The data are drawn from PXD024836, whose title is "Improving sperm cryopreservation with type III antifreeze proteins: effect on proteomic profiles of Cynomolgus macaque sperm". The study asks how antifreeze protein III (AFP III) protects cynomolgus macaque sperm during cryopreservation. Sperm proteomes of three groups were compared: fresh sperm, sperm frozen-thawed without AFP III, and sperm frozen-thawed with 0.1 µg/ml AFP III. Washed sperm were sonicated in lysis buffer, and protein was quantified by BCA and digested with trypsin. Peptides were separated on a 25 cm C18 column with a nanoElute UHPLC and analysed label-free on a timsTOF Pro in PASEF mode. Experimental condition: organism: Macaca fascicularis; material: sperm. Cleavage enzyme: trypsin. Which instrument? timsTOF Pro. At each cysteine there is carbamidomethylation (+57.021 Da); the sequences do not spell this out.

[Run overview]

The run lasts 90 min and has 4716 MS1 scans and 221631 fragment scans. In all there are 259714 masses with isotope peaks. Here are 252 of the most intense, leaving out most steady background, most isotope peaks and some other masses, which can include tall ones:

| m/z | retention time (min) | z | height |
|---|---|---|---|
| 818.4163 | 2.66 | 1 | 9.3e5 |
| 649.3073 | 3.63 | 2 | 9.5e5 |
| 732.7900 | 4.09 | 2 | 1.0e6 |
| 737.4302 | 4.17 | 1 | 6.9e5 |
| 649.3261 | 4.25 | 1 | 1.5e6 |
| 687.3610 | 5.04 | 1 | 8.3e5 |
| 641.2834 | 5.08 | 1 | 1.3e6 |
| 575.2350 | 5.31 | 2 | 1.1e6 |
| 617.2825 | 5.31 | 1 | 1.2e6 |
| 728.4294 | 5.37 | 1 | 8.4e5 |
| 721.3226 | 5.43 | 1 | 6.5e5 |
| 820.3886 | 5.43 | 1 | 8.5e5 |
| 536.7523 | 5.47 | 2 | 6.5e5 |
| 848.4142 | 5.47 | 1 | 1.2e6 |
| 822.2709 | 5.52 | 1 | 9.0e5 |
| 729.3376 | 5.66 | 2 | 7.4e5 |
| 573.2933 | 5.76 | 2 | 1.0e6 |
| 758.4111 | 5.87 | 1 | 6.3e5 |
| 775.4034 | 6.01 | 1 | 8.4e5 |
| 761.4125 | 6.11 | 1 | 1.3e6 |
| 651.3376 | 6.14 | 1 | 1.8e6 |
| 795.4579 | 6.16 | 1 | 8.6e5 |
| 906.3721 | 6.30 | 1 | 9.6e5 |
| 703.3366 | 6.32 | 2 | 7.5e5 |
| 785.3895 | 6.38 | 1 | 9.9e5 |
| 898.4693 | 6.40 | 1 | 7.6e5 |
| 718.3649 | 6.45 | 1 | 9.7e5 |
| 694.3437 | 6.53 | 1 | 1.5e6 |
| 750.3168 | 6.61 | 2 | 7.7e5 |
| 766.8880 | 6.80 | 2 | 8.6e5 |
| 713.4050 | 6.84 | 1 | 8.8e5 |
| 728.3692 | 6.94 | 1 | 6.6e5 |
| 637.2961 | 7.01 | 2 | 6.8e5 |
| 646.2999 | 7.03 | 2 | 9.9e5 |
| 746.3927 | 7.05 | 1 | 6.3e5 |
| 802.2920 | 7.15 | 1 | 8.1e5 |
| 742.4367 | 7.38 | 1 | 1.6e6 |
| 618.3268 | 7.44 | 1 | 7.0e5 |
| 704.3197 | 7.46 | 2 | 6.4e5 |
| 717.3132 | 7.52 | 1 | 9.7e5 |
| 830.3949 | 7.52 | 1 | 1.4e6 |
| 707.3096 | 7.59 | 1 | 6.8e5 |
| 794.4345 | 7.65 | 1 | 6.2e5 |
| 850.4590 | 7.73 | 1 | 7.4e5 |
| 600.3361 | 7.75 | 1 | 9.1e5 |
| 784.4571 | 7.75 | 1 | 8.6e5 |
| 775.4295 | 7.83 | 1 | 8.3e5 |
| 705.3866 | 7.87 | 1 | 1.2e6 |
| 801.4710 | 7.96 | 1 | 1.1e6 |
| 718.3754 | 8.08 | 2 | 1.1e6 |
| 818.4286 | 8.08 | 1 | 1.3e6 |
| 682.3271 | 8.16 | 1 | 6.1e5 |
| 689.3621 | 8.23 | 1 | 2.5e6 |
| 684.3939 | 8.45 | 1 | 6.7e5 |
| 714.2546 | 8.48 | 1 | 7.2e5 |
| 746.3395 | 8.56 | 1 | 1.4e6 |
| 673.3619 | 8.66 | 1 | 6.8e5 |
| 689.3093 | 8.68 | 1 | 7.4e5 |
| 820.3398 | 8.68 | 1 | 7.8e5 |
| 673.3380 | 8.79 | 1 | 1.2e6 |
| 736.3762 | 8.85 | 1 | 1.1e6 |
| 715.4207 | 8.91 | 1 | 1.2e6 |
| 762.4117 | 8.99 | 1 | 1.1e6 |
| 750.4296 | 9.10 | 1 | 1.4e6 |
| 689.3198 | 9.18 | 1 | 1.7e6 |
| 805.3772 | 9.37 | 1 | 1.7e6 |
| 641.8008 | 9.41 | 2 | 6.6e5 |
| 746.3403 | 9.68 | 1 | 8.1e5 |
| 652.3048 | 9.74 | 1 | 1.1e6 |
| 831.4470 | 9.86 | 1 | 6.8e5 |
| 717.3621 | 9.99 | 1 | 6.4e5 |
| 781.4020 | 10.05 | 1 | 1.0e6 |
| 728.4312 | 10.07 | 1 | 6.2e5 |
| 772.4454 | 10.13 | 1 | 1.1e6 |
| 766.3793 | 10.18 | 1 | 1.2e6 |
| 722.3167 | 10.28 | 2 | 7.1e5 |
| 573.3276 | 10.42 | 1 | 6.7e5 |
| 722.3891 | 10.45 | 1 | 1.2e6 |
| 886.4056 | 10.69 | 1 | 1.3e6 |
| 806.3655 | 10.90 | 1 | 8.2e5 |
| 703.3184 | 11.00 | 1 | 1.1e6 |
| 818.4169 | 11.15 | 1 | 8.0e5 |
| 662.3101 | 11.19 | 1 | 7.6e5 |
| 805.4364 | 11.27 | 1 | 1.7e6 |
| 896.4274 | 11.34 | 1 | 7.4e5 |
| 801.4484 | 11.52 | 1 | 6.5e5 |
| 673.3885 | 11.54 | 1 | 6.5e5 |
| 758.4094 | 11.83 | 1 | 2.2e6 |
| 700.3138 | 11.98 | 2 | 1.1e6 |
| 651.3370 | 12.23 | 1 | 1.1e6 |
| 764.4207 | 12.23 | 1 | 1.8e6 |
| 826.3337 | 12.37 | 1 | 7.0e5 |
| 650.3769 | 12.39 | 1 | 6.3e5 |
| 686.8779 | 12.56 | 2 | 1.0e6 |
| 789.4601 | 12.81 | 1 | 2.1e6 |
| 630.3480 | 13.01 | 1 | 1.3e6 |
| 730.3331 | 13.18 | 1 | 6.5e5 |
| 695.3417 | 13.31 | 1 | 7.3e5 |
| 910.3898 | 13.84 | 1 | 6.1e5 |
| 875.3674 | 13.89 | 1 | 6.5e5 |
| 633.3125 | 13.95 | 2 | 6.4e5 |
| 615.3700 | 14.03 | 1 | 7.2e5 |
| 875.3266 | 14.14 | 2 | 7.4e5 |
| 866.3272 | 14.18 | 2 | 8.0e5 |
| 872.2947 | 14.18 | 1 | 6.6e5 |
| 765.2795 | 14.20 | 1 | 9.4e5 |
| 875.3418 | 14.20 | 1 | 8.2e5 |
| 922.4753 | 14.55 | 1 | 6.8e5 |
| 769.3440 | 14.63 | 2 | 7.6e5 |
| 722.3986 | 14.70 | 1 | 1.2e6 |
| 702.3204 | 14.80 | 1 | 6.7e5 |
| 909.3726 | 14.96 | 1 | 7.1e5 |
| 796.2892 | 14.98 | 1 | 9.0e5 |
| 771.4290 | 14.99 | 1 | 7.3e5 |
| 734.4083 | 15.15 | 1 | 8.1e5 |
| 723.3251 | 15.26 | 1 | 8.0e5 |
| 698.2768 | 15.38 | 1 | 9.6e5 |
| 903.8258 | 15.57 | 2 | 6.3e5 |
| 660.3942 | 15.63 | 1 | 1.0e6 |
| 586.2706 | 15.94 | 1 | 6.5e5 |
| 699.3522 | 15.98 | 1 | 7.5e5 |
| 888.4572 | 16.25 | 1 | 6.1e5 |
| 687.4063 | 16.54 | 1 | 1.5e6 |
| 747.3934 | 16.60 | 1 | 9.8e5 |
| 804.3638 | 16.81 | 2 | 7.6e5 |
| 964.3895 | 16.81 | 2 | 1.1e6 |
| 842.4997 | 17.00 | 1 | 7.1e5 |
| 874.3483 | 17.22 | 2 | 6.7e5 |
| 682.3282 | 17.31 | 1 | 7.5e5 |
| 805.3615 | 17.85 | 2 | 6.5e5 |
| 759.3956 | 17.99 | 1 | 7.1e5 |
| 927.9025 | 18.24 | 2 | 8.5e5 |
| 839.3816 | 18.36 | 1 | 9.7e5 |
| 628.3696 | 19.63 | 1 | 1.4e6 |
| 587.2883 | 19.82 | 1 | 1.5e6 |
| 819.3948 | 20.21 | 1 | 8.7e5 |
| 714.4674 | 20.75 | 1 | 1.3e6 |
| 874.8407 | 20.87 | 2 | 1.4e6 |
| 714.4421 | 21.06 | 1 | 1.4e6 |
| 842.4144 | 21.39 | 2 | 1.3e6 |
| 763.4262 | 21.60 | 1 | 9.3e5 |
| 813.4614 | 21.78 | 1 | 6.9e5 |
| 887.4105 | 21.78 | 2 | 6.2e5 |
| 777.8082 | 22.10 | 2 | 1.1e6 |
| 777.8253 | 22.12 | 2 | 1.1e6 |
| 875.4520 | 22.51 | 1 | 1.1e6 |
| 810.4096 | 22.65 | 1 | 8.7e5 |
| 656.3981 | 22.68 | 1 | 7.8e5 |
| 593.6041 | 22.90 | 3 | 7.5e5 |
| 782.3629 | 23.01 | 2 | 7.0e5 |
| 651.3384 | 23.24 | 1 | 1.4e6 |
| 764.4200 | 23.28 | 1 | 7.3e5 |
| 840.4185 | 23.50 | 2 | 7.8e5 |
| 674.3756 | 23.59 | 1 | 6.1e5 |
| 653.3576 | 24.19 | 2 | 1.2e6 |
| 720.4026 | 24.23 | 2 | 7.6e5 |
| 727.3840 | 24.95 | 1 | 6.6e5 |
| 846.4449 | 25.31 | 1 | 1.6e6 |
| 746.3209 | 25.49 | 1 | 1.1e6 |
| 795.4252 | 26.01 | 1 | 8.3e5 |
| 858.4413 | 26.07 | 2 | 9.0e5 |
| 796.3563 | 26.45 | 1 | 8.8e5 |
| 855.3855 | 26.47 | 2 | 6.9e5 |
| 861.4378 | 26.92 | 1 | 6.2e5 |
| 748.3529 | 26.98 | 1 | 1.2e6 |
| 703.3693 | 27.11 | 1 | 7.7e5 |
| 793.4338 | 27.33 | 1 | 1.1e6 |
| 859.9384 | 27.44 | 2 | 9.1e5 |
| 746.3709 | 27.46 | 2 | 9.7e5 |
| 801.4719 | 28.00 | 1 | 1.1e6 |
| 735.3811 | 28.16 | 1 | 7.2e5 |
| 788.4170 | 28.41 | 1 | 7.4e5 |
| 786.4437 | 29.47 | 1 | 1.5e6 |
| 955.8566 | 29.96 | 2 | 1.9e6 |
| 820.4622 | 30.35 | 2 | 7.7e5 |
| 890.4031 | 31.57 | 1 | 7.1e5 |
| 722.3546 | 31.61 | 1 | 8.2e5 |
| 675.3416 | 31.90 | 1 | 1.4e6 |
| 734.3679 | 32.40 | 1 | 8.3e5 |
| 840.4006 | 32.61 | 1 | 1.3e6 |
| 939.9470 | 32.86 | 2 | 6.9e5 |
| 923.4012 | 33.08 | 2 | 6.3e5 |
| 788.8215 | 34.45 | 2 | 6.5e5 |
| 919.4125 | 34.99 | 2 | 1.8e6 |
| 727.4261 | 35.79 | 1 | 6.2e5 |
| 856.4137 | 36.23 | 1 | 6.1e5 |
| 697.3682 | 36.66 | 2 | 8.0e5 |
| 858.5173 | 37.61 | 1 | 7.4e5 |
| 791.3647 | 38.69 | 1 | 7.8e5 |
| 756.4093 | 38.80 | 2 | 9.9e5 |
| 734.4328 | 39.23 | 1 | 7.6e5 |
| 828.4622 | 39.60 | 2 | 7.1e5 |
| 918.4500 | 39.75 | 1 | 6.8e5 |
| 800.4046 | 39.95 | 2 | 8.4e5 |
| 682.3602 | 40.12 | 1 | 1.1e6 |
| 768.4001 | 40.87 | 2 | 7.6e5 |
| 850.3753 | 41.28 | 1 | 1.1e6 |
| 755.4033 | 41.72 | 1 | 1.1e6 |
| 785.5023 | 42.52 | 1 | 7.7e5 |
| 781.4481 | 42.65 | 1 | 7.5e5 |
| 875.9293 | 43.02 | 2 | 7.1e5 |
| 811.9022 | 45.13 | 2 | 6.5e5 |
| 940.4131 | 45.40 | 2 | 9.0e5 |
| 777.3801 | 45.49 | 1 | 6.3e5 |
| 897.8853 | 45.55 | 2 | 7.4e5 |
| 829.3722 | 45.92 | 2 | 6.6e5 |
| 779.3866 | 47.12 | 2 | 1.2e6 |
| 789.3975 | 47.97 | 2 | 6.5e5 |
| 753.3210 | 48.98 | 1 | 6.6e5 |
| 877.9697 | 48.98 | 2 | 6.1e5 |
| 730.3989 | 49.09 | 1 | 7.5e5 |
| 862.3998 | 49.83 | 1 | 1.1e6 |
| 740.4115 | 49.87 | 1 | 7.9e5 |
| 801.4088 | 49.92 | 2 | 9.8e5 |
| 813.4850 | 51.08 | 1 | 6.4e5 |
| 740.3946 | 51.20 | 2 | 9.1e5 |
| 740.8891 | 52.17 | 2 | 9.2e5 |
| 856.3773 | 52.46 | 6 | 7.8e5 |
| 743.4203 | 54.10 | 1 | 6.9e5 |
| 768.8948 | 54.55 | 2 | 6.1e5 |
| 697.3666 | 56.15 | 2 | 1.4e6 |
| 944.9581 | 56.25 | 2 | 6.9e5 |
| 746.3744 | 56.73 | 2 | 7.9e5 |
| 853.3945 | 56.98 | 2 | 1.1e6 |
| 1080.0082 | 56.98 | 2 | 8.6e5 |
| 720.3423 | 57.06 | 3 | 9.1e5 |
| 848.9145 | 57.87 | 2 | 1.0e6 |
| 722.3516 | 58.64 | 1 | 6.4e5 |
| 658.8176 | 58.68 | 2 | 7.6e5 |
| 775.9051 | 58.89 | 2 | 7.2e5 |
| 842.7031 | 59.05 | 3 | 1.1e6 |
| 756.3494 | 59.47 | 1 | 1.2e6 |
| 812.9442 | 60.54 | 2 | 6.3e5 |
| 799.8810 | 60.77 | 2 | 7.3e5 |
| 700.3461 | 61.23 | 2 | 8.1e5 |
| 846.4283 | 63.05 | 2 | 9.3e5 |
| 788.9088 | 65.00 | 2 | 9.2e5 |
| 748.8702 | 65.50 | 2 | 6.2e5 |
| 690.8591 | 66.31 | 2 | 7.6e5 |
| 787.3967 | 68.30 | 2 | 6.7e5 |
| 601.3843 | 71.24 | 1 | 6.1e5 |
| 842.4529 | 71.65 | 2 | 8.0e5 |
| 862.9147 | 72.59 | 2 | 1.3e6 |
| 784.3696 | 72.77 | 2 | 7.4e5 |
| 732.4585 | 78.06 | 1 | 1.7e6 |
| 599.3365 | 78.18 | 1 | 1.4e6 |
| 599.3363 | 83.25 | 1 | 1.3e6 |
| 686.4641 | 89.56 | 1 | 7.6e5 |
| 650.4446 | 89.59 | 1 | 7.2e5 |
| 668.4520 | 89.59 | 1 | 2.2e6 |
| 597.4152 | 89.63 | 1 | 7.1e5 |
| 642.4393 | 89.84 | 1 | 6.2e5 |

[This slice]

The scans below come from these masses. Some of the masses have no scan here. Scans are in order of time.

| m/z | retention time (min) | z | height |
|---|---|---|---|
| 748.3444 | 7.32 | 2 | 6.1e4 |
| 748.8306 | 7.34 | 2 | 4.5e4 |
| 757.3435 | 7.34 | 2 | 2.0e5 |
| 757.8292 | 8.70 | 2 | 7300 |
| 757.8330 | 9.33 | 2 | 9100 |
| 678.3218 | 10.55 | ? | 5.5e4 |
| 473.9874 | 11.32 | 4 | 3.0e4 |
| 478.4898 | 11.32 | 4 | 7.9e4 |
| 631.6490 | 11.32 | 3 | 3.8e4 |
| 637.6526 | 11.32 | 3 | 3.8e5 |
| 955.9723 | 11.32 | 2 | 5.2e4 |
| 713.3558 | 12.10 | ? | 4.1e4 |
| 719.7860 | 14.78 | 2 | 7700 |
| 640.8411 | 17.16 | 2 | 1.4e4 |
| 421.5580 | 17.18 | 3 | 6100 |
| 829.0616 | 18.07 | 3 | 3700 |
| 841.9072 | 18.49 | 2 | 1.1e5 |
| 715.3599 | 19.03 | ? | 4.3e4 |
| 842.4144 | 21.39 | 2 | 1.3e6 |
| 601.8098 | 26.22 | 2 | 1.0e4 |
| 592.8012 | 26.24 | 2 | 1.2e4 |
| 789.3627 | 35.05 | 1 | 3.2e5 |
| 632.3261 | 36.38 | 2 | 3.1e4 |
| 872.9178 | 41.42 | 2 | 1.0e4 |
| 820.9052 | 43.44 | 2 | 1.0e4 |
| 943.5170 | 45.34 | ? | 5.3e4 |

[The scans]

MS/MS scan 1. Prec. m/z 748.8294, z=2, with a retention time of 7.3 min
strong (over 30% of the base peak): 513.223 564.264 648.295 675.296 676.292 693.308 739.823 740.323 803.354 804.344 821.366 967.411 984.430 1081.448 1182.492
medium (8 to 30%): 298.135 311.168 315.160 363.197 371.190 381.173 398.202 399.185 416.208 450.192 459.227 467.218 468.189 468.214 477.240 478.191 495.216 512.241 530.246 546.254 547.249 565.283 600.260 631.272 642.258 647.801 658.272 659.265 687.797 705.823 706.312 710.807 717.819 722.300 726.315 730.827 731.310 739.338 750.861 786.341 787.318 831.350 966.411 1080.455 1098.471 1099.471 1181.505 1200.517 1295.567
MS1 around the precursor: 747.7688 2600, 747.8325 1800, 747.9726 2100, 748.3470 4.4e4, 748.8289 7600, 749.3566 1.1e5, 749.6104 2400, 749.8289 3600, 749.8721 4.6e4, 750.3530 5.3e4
Proposed peptide: SNLTN(-17.03)YQESNTSR, 65%; or SN(-17.03)LTNYQESNTSR, 5%
Same sequence; the site is what is uncertain.
Peak assignments (top candidate): b3-NH3+ at 298.135; b3+ at 315.160; y3+ at 363.197; b4-H2O+ at 398.202; b4-NH3+ at 399.185; b4+ at 416.208; y4-H2O+ at 459.227; y4+ at 477.240; b5-H2O+ at 495.216; b5+ at 513.223; y5-H2O+ at 546.254; y5-NH3+ at 547.249; y5+ at 564.264; y11++ at 648.295; b6-H2O+ at 658.272; b6-NH3+ at 659.265; y6-H2O+ at 675.296; b6+ at 676.292; y6+ at 693.308; precursor-H2O++ at 739.823; precursor-NH3++ at 740.323; b7-H2O+ at 786.341; b7-NH3+ at 787.318; y7-H2O+ at 803.354; b7+ at 804.344; y7+ at 821.366; y8-H2O+ at 966.411; y8-NH3+ at 967.411; y8+ at 984.430; y9+ at 1081.448; y10+ at 1182.492; y11+ at 1295.567

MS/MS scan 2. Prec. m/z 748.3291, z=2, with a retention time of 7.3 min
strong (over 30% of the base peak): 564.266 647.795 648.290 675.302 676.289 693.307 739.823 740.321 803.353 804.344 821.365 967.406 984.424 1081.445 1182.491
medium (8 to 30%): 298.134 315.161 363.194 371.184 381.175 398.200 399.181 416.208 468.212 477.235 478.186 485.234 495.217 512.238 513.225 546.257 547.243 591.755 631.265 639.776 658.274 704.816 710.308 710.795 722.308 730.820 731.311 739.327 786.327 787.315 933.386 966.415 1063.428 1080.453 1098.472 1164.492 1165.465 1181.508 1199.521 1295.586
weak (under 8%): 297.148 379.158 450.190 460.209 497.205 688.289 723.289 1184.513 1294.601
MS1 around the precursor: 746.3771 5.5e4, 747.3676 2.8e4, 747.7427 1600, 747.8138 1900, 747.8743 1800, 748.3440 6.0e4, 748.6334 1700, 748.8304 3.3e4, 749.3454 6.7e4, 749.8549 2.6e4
Proposed peptide: SNLTNYQE(-18.01)SNTSR, 55%; or SNLT(-18.01)NYQESNTSR, 15%; or SNLTNYQES(-18.01)NTSR, 10%
Same sequence; the site is what is uncertain.
Peak assignments (top candidate): b3-H2O+ at 297.148; b3-NH3+ at 298.134; b3+ at 315.161; y3+ at 363.194; int TNY at 379.158; b4-H2O+ at 398.200; b4-NH3+ at 399.181; b4+ at 416.208; y4-NH3+ at 460.209; y4+ at 477.235; b5-H2O+ at 512.238; b5-NH3+ at 513.225; y5-H2O+ at 546.257; y5-NH3+ at 547.243; y5+ at 564.266; y11++ at 647.795; y6-NH3+ at 658.274; y6+ at 675.302; b6-NH3+ at 676.289; b6+ at 693.307; y12++ at 704.816; precursor-H2O++ at 739.327; precursor-NH3++ at 739.823; y7-NH3+ at 786.327; y7+ at 803.353; b7-NH3+ at 804.344; b7+ at 821.365; y8+ at 966.415; y9-NH3+ at 1063.428; y9+ at 1080.453; y10+ at 1181.508

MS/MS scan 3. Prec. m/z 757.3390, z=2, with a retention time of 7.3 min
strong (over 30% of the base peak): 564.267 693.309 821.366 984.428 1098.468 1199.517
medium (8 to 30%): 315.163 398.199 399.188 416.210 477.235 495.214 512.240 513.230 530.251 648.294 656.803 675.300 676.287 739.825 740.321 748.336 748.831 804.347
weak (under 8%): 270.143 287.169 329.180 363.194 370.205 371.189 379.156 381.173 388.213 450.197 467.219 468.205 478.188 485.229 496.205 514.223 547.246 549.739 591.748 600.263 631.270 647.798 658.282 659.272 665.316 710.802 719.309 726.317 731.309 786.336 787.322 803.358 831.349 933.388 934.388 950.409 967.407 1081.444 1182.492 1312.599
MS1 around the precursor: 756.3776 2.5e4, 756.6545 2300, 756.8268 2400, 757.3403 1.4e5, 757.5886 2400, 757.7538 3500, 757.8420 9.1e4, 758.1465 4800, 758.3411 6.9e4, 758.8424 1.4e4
Proposed peptide: SNLTNYQESNTSR, 99%
Peak assignments: a3+ at 287.169; b3+ at 315.163; int NLT at 329.180; y3+ at 363.194; int TNY at 379.156; a4+ at 388.213; b4-H2O+ at 398.199; b4-NH3+ at 399.188; b4+ at 416.210; y4+ at 477.235; b5-H2O+ at 512.240; b5-NH3+ at 513.230; b5+ at 530.251; y5-NH3+ at 547.246; y9++ at 549.739; y5+ at 564.267; y10-NH3++ at 591.748; y10++ at 600.263; y11-H2O++ at 647.798; y11-NH3++ at 648.294; y11++ at 656.803; a6+ at 665.316; b6-H2O+ at 675.300; b6-NH3+ at 676.287; b6+ at 693.309; precursor-H2O++ at 748.336; precursor-NH3++ at 748.831; b7-H2O+ at 803.358; b7-NH3+ at 804.347; b7+ at 821.366; b8-NH3+ at 933.388; b8-NH3+ iso1 at 934.388; b8+ at 950.409; y8-NH3+ at 967.407; y8+ at 984.428; y9-NH3+ at 1081.444; y9+ at 1098.468; y10-NH3+ at 1182.492; y10+ at 1199.517; y11+ at 1312.599

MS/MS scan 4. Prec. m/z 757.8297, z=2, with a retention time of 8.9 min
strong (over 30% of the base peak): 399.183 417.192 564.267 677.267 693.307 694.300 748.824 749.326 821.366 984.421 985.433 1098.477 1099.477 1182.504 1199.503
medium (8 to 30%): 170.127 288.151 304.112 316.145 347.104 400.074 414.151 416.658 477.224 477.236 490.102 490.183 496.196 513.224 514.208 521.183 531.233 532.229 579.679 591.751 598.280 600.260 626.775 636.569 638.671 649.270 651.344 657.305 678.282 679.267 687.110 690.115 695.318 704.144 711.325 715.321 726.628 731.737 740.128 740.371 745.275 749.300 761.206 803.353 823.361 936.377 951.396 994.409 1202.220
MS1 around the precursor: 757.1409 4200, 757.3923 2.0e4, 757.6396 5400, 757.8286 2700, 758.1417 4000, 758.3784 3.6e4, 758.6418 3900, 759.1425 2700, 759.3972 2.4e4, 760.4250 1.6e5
Against scan 3, the neutral mass is about 0.98 Da heavier. Recurring here: that scan's y4+, y5+, y8+, y9+, y10+ and y10++. Shifted by that mass: scan 3's b3+ to 316.145, b4+ to 417.192, b5+ to 531.233, b6+ to 694.300, b8+ to 951.396.
Proposed peptide: SN(+0.98)LTNYQESNTSR, 98%
Peak assignments: a3+ at 288.151; b3+ at 316.145; b4-H2O+ at 399.183; b4+ at 417.192; y4+ at 477.236; b5-H2O+ at 513.224; b5-NH3+ at 514.208; b5+ at 531.233; y5+ at 564.267; y10-NH3++ at 591.751; y10++ at 600.260; b6-NH3+ at 677.267; y6+ at 693.307; b6+ at 694.300; precursor-H2O++ at 748.824; precursor-NH3++ at 749.326; y7-H2O+ at 803.353; y7+ at 821.366; b8+ at 951.396; y8+ at 984.421; y8+ iso1 at 985.433; y9+ at 1098.477; y10-NH3+ at 1182.504; y10+ at 1199.503

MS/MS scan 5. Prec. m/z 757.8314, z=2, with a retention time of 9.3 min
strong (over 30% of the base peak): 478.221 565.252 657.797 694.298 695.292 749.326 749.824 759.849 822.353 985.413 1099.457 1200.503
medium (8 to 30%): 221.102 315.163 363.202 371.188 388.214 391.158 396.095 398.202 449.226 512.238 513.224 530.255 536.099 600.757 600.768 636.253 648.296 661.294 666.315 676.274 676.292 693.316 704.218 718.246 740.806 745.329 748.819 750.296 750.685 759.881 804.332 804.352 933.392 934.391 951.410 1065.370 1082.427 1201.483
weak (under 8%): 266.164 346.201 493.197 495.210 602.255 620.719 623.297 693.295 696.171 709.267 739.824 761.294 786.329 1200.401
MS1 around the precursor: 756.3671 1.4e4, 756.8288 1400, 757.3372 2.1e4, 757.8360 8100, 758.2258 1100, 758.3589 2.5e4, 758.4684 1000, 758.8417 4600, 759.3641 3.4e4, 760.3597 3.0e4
Against scan 3, this peptide measures about 0.98 Da heavier. Recurring here: that scan's b3+, b5+ and b6+. Moved by the same mass: that scan's y4+ to 478.221, y5+ to 565.252, y8+ to 985.413, y9+ to 1099.457, y10+ to 1200.503.
Proposed peptide: SNLTNYQESN(+0.98)TSR, 98%
Peak assignments: b3+ at 315.163; b4-H2O+ at 398.202; y4+ at 478.221; b5-H2O+ at 512.238; b5-NH3+ at 513.224; b5+ at 530.255; y5+ at 565.252; y10++ at 600.757; y11-H2O++ at 648.296; b6-NH3+ at 676.292; b6+ at 693.316; y6+ at 694.298; precursor-H2O++ at 748.819; precursor-NH3++ at 749.326; precursor-NH3++ iso1 at 749.824; b7-NH3+ at 804.352; y7+ at 822.353; b8-NH3+ at 933.392; b8-NH3+ iso1 at 934.391; y8+ at 985.413; y9-NH3+ at 1082.427; y9+ at 1099.457; y10+ at 1200.503

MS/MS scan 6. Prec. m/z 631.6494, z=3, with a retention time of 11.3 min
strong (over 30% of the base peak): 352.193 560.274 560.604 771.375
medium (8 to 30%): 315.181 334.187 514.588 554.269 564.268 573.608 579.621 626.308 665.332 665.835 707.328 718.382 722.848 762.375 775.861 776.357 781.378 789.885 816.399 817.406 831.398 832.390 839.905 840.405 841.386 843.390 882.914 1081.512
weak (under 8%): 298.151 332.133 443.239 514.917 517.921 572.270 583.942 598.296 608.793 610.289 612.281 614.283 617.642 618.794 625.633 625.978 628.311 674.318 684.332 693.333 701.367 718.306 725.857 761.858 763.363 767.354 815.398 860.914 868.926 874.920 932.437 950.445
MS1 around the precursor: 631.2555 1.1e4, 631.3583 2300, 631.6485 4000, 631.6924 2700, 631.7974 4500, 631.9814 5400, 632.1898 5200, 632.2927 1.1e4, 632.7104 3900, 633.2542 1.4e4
Proposed peptide: no reliable match

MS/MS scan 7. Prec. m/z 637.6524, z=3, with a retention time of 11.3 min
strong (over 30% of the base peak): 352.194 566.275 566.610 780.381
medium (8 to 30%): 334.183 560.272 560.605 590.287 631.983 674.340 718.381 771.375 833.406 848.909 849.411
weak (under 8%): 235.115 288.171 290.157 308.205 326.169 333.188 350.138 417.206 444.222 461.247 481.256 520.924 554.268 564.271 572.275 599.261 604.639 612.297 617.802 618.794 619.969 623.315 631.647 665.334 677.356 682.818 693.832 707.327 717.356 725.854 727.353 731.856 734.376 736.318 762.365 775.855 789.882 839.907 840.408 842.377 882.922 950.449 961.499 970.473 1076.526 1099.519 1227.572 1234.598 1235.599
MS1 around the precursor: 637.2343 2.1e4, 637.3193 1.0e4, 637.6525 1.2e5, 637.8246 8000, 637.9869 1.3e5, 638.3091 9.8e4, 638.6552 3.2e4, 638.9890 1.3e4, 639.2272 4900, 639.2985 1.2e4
Proposed peptide: TLHPDLGTDKDKEQWK, 99%
Peak assignments: int HP at 235.115; int PDL at 326.169; y2+ at 333.188; b3-H2O+ at 334.183; b3+ at 352.194; y6++ at 417.206; y3-NH3+ at 444.222; y3+ at 461.247; y7++ at 481.256; b5+ at 564.271; y14+++ at 566.275; y14+++ iso1 at 566.610; y4-H2O+ at 572.275; y4+ at 590.287; int PDLGTD at 599.261; y10++ at 617.802; precursor-H2O+++ at 631.647; precursor-NH3+++ at 631.983; y11-H2O++ at 665.334; y11++ at 674.340; b6+ at 677.356; y5+ at 718.381; b13++ at 725.854; y12++ at 731.856; b7+ at 734.376; y13-H2O++ at 771.375; y13++ at 780.381; b14++ at 789.882; y6+ at 833.406; y14-H2O++ at 839.907; y14-H2O++ iso1 at 840.408; y14++ at 848.909; y14++ iso1 at 849.411; b15++ at 882.922; b9+ at 950.449; y7+ at 961.499; y8+ at 1076.526; y10+ at 1234.598; y10+ iso1 at 1235.599

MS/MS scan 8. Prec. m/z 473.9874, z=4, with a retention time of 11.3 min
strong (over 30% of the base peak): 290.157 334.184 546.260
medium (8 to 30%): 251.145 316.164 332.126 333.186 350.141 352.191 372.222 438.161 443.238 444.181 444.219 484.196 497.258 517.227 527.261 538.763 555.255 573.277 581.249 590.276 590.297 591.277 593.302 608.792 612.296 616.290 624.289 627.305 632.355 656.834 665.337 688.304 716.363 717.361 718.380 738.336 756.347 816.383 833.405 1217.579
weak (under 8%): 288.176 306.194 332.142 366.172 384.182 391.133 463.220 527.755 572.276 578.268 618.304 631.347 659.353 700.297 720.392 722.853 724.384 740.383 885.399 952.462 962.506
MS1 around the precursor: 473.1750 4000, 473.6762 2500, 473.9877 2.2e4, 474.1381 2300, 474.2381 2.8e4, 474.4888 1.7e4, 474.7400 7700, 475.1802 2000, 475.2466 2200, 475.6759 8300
Against scan 7, the neutral mass is about 18.01 Da lighter. The peaks in common include that scan's b3+, y2+, y4+, y5+ and y6+. Moved by the same mass, divided by the ion's charge: scan 7's y10++ to 608.792, y11++ to 665.337, y12++ to 722.853.
Proposed peptide: TLHPDLGT(-18.01)DKDKEQWK, 65%; or TLHPD(-18.01)LGTDKDKEQWK, 10%; or TLHPDLGTD(-18.01)KDKEQWK, 5%
Same sequence; the site is what is uncertain.
Peak assignments (top candidate): int LH at 251.145; y2-NH3+ at 316.164; y2+ at 333.186; b3-H2O+ at 334.184; int HPD at 350.141; b3+ at 352.191; int KDK at 372.222; int GT(-18.01)DK at 384.182; y3-H2O+ at 443.238; int EQW at 444.181; y3-NH3+ at 444.219; y8++ at 538.763; b5-H2O+ at 546.260; y4-H2O+ at 572.276; y4-NH3+ at 573.277; int PDLGT(-18.01)D at 581.249; y4+ at 590.297; y10++ at 608.792; y11-NH3++ at 656.834; b6-H2O+ at 659.353; y11++ at 665.337; b7-H2O+ at 716.363; y5+ at 718.380; y12++ at 722.853; y6-NH3+ at 816.383; y6+ at 833.405

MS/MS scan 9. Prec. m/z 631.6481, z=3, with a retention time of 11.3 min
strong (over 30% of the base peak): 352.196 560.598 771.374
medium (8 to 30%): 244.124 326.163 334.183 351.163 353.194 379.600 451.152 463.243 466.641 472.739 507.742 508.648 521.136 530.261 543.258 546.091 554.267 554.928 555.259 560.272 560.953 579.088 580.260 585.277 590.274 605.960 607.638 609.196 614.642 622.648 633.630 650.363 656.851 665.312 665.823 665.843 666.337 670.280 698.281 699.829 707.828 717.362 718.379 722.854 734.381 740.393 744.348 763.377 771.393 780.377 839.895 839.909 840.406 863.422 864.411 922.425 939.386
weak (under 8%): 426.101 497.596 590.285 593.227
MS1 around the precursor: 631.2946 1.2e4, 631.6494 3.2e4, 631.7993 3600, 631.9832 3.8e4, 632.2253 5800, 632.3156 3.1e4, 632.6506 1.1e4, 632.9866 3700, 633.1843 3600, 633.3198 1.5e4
Proposed peptide: TLHPDLGT(-18.01)DKDKEQWK, 15%; or TLHPDLGTDKD(-18.01)KEQWK, 10%; or TLHPDLGTD(-18.01)KDKEQWK, 10%
Same sequence; the site is what is uncertain.
Peak assignments (top candidate): b3-H2O+ at 334.183; b3+ at 352.196; y7-NH3++ at 472.739; y8-NH3++ at 530.261; y14+++ at 560.272; y4+ at 590.285; y5+ at 718.379; y12++ at 722.854; b7+ at 734.381; y13++ at 771.374; y14++ at 839.909

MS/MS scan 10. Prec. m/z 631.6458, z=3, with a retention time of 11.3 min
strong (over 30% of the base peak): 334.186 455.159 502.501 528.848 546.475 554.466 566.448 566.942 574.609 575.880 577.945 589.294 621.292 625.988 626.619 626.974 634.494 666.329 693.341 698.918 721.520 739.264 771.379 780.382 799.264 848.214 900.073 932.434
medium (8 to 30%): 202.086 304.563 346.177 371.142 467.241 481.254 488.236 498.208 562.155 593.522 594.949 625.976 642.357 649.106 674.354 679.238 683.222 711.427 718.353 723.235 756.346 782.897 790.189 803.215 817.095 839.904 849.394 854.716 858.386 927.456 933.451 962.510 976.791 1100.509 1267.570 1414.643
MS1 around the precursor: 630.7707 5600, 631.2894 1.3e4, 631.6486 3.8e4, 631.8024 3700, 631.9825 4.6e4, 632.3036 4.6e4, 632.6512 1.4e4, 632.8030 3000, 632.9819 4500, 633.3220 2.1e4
Proposed peptide: T(-18.01)LHPDLGTDKDKEQWK, 25%; or TLHPD(-18.01)LGTDKDKEQWK, 10%
Same sequence; the site is what is uncertain.
Peak assignments (top candidate): b3+ at 334.186; y7++ at 481.254; y9++ at 589.294; precursor-NH3+++ at 625.976; y11++ at 674.354; y13-H2O++ at 771.379; y13++ at 780.382; y14-H2O++ at 839.904; b9+ at 932.434

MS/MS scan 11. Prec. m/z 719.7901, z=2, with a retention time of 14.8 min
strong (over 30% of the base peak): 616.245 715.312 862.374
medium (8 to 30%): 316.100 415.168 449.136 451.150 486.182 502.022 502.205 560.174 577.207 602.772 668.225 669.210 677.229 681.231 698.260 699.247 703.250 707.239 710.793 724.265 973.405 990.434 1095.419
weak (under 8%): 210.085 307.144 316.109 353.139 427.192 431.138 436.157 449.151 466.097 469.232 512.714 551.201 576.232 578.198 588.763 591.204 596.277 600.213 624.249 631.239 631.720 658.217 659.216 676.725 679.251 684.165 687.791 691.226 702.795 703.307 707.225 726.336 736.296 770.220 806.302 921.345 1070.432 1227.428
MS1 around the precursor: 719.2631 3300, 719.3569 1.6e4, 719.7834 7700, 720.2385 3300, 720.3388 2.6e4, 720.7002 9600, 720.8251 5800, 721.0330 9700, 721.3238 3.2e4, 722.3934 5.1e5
Proposed peptide: SSNCQFVNSVCH, 99%
Peak assignments: y2+ at 316.109; y3+ at 415.168; b4-H2O+ at 431.138; b4+ at 449.151; y4+ at 502.205; b5-NH3+ at 560.174; b5+ at 577.207; y5+ at 616.245; y10-NH3++ at 624.249; b6-NH3+ at 707.239; precursor-H2O++ at 710.793; y6+ at 715.312; b6+ at 724.265; b7-NH3+ at 806.302; y7+ at 862.374; y8-NH3+ at 973.405; y8+ at 990.434

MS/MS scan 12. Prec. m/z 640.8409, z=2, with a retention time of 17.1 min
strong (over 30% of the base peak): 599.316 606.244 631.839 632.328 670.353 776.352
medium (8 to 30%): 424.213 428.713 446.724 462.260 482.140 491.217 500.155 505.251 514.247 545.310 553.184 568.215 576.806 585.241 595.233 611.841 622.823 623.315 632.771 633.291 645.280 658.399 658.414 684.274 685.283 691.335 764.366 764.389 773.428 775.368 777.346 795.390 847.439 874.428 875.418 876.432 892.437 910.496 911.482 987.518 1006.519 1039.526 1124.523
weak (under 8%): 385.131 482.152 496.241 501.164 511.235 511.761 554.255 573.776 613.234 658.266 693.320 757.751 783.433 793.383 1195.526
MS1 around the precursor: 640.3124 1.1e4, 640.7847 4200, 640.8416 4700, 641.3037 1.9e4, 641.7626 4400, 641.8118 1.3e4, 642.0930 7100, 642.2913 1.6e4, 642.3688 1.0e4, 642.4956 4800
Proposed peptide: QLEHDIGVIEK, 99%
Peak assignments: b8++ at 446.724; b4-NH3+ at 491.217; y9-NH3++ at 511.761; y10++ at 576.806; b5-NH3+ at 606.244; precursor-H2O++ at 631.839; precursor-NH3++ at 632.328; y6+ at 658.414; y7+ at 773.428; b7-H2O+ at 775.368; b7-NH3+ at 776.352; b7+ at 793.383; b8-H2O+ at 874.428; b8-NH3+ at 875.418; b8+ at 892.437; y8+ at 910.496; b9-H2O+ at 987.518; y9+ at 1039.526

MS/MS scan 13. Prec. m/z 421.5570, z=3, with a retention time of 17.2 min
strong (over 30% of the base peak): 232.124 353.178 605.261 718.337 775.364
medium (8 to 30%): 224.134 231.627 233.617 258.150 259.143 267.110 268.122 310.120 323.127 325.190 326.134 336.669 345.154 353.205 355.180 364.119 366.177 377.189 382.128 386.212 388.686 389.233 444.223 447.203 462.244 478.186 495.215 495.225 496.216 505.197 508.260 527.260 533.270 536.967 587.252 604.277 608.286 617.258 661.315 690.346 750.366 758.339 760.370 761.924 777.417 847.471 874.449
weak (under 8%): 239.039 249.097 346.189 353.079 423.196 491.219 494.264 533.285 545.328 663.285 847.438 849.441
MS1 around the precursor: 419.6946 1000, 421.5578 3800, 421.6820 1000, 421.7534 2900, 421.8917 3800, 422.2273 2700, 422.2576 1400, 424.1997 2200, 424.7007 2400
Proposed peptide: QLEHD(-18.01)IGVIEK, 80%; or QLE(-18.01)HDIGVIEK, 10%
Same sequence; the site is what is uncertain.
Peak assignments (top candidate): b2-H2O+ at 224.134; b3-H2O+ at 353.178; y3+ at 389.233; b4-NH3+ at 491.219; b9++ at 494.264; b4+ at 508.260; y5+ at 545.328; b5-H2O+ at 587.252; b5+ at 605.261; b6+ at 718.337; b7-NH3+ at 758.339; b7+ at 775.364; b8+ at 874.449

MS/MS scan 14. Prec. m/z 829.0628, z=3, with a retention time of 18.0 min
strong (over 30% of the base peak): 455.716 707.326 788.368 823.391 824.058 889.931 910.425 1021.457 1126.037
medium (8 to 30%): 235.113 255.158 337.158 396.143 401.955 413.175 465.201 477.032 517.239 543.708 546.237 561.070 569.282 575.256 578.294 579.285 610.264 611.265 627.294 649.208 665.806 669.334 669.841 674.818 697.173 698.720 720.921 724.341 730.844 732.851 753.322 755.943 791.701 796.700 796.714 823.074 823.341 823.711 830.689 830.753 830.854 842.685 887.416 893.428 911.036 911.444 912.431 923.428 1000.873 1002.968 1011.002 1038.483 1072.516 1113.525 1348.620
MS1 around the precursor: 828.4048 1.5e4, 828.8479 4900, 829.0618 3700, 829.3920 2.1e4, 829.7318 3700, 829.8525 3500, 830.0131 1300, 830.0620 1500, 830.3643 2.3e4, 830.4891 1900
Proposed peptide: PHTELEPTQDSLVQPESHAQNK, 90%
Peak assignments: b2+ at 235.113; int HAQ at 337.158; y8++ at 455.716; b4+ at 465.201; b9++ at 517.239; y10++ at 569.282; b5+ at 578.294; b12-H2O++ at 665.806; y12++ at 669.334; y12++ iso1 at 669.841; b12++ at 674.818; b6+ at 707.326; b13++ at 724.341; b14++ at 788.368; y21+++ at 796.714; precursor-H2O+++ at 823.074; precursor-NH3+++ at 823.391; b8-H2O+ at 887.416; y16++ at 889.931; y8+ at 910.425; y18++ at 1011.002; y9-NH3+ at 1021.457; y9+ at 1038.483; y20++ at 1126.037; b12+ at 1348.620

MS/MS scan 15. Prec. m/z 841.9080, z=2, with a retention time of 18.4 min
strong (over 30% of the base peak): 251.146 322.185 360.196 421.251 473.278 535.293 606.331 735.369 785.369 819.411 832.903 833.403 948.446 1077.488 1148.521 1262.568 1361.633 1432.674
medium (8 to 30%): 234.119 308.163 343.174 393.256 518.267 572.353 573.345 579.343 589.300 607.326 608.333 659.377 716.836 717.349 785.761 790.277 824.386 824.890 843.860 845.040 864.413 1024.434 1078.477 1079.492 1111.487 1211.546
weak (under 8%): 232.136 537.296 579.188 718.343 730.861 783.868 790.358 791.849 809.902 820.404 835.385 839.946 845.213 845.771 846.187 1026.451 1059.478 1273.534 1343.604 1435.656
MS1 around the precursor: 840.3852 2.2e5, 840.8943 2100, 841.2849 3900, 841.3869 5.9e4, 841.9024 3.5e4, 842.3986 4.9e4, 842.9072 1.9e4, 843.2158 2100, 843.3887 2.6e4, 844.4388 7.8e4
Proposed peptide: LHAVNAEECSVLQGR, 99%
Peak assignments: y2+ at 232.136; b2+ at 251.146; b3+ at 322.185; y3+ at 360.196; a4+ at 393.256; b4+ at 421.251; y4+ at 473.278; b5-NH3+ at 518.267; b5+ at 535.293; y5+ at 572.353; b6-NH3+ at 589.300; b6+ at 606.331; y6+ at 659.377; y13++ at 716.836; b7-NH3+ at 718.343; b7+ at 735.369; y14++ at 785.369; y7+ at 819.411; precursor-H2O++ at 832.903; precursor-NH3++ at 833.403; b8+ at 864.413; y8+ at 948.446; b9+ at 1024.434; y9-H2O+ at 1059.478; y9+ at 1077.488; y10+ at 1148.521; y11+ at 1262.568; y12+ at 1361.633; y13+ at 1432.674

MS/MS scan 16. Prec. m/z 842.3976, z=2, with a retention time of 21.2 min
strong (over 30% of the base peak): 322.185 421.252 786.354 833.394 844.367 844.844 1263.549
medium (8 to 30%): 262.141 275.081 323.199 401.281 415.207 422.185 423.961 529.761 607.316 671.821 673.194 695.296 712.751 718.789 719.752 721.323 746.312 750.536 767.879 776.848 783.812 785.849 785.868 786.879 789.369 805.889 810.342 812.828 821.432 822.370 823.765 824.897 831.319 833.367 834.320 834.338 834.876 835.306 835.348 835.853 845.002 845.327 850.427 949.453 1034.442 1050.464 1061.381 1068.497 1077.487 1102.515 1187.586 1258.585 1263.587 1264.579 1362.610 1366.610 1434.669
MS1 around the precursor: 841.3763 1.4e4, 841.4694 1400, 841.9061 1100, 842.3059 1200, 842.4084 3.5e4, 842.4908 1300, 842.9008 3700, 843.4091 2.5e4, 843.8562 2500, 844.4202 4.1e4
Proposed peptide: no peptide assigned

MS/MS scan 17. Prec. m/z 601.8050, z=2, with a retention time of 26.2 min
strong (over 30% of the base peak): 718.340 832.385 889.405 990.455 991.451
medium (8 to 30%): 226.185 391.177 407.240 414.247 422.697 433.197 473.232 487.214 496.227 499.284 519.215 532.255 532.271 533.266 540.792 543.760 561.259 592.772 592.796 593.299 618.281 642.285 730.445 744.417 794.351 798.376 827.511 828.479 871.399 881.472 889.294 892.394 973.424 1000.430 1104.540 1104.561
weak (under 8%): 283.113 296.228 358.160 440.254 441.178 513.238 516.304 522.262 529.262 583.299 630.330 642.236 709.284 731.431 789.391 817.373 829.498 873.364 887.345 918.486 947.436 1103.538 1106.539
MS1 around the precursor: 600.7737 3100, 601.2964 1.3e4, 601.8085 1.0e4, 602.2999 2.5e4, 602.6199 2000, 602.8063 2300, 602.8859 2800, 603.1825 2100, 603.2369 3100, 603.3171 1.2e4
Proposed peptide: VLTGNWVEER, 99%
Peak assignments: y3+ at 433.197; y8-NH3++ at 487.214; y4+ at 532.271; y9-NH3++ at 543.760; precursor-H2O++ at 592.796; precursor-NH3++ at 593.299; y5+ at 718.340; y6+ at 832.385; y7-H2O+ at 871.399; y7+ at 889.405; y8-NH3+ at 973.424; y8+ at 990.455; y8+ iso1 at 991.451; y9+ at 1103.538

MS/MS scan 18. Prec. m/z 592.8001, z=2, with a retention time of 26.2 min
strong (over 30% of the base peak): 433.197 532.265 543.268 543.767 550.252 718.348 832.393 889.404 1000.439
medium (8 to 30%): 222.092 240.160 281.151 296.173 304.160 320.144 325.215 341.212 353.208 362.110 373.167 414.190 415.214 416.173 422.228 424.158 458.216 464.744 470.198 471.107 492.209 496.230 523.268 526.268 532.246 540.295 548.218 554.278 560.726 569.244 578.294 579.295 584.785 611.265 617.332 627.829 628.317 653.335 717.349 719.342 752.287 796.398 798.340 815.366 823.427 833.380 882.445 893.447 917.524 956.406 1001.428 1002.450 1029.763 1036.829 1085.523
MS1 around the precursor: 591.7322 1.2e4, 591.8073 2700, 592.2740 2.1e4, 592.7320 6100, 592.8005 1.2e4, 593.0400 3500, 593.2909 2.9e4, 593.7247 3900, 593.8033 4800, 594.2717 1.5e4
Compared with scan 17, this peptide measures about 18.01 Da lighter. Recurring here: that scan's y3+, y4+, y5+, y6+ and y7+. Moved by the same mass: that scan's y9+ to 1085.523.
Proposed peptide: VLT(-18.01)GNWVEER, 85%
Peak assignments: y2+ at 304.160; y3-NH3+ at 416.173; y3+ at 433.197; y4+ at 532.265; y9++ at 543.268; y9++ iso1 at 543.767; b6+ at 653.335; y5+ at 718.348; y6-NH3+ at 815.366; y6+ at 832.393; y7+ at 889.404; y9+ at 1085.523

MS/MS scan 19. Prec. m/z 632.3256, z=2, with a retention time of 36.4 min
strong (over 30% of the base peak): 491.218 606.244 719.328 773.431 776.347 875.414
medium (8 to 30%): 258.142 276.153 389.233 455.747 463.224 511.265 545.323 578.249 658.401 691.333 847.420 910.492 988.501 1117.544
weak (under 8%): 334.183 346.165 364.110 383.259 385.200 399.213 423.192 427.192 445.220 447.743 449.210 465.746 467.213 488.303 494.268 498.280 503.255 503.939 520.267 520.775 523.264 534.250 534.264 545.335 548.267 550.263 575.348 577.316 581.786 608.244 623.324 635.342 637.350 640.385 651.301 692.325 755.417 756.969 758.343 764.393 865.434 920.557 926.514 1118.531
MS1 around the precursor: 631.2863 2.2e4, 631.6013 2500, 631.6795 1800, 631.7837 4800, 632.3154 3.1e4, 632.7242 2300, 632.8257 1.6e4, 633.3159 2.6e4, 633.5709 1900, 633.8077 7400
Against scan 12, this peptide measures about 17.03 Da lighter. Recurring here: that scan's y6+, y7+ and y8+. Shifted by that mass: scan 12's b7+ to 776.347, b8+ to 875.414.
Proposed peptide: (-17.03)-QLEHDIGVIEK, 99%
Peak assignments: y2-H2O+ at 258.142; y2+ at 276.153; int IGVI at 383.259; y3+ at 389.233; int HDIG at 423.192; y8++ at 455.747; a4+ at 463.224; y4+ at 488.303; b4+ at 491.218; y9-H2O++ at 511.265; y9++ at 520.267; y5+ at 545.323; b10-H2O++ at 550.263; a5+ at 578.249; b5+ at 606.244; precursor-H2O++ at 623.324; y6+ at 658.401; a6+ at 691.333; b6+ at 719.328; y7-H2O+ at 755.417; b7-H2O+ at 758.343; y7+ at 773.431; b7+ at 776.347; a8+ at 847.420; b8+ at 875.414; y8+ at 910.492; b9+ at 988.501; b10+ at 1117.544

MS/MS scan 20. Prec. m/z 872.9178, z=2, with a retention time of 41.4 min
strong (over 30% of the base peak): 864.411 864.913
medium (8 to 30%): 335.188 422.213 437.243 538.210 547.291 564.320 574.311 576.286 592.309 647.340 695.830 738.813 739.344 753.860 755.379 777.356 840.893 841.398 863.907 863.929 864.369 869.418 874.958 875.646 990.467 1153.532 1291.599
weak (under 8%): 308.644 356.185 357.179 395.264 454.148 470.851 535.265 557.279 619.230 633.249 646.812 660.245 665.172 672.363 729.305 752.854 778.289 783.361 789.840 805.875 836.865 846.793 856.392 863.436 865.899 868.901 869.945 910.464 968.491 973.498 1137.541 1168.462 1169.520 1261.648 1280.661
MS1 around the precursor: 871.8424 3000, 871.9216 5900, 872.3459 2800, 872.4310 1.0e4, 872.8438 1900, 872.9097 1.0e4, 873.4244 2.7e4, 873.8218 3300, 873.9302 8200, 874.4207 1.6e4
Proposed peptide: QINVHYGGVQNLCSR, 70%
Peak assignments: b3+ at 356.185; b4-H2O+ at 437.243; y4+ at 535.265; a5+ at 564.320; b5-H2O+ at 574.311; b5+ at 592.309; b6+ at 755.379; y6+ at 777.356; precursor-H2O++ at 863.929; precursor-NH3++ at 864.411; precursor-NH3++ iso1 at 864.913; b8+ at 869.418; b9+ at 968.491; y9+ at 990.467; y10+ at 1153.532

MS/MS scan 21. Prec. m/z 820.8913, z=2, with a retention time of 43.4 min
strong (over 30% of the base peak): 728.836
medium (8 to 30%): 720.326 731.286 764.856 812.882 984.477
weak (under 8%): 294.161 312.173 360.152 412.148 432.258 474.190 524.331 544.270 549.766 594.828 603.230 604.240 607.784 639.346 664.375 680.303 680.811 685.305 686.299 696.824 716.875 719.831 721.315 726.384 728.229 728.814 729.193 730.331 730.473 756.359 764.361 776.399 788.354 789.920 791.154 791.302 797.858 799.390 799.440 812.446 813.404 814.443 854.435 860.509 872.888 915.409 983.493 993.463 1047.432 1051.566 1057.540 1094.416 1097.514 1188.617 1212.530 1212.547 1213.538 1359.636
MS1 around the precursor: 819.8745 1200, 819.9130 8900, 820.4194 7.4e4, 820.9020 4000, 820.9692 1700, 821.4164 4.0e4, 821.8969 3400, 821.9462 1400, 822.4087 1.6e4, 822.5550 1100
Proposed peptide: LAPFDNEQSDLVHR, 99%
Peak assignments: y2+ at 312.173; int PFD at 360.152; int PFDN at 474.190; y4+ at 524.331; b5+ at 544.270; int PFDNE at 603.230; y5+ at 639.346; y11++ at 680.303; y12-H2O++ at 719.831; y12-NH3++ at 720.326; y6+ at 726.384; y12++ at 728.836; int PFDNEQ at 731.286; y13++ at 764.361; y7+ at 854.435; b8+ at 915.409; y8+ at 983.493; y9+ at 1097.514; y10+ at 1212.547; b11-NH3+ at 1213.538; y11+ at 1359.636

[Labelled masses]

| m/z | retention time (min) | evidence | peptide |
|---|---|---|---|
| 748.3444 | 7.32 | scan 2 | SNLTNYQE(-18.01)SNTSR (uncertain) |
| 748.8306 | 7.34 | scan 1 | SNLTN(-17.03)YQESNTSR (uncertain) |
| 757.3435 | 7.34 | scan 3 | SNLTNYQESNTSR |
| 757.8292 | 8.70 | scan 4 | SN(+0.98)LTNYQESNTSR |
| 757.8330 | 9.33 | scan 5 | SNLTNYQESN(+0.98)TSR |
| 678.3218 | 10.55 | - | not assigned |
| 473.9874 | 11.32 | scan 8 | TLHPDLGT(-18.01)DKDKEQWK (site uncertain) |
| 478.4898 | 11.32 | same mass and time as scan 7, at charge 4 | TLHPDLGTDKDKEQWK |
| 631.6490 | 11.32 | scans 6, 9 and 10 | T(-18.01)LHPDLGTDKDKEQWK (only a guess) |
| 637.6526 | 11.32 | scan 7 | TLHPDLGTDKDKEQWK |
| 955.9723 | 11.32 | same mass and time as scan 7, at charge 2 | TLHPDLGTDKDKEQWK |
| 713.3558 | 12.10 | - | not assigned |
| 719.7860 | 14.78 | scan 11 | SSNCQFVNSVCH |
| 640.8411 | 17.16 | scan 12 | QLEHDIGVIEK |
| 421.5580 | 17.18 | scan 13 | QLEHD(-18.01)IGVIEK (site uncertain) |
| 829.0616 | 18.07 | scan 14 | PHTELEPTQDSLVQPESHAQNK |
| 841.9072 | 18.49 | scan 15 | LHAVNAEECSVLQGR |
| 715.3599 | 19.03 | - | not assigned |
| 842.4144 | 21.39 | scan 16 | not assigned |
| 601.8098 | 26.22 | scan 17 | VLTGNWVEER |
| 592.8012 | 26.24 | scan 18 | VLT(-18.01)GNWVEER |
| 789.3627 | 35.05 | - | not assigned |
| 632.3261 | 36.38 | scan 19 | (-17.03)-QLEHDIGVIEK |
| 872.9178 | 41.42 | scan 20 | QINVHYGGVQNLCSR (uncertain) |
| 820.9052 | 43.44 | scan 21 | LAPFDNEQSDLVHR |
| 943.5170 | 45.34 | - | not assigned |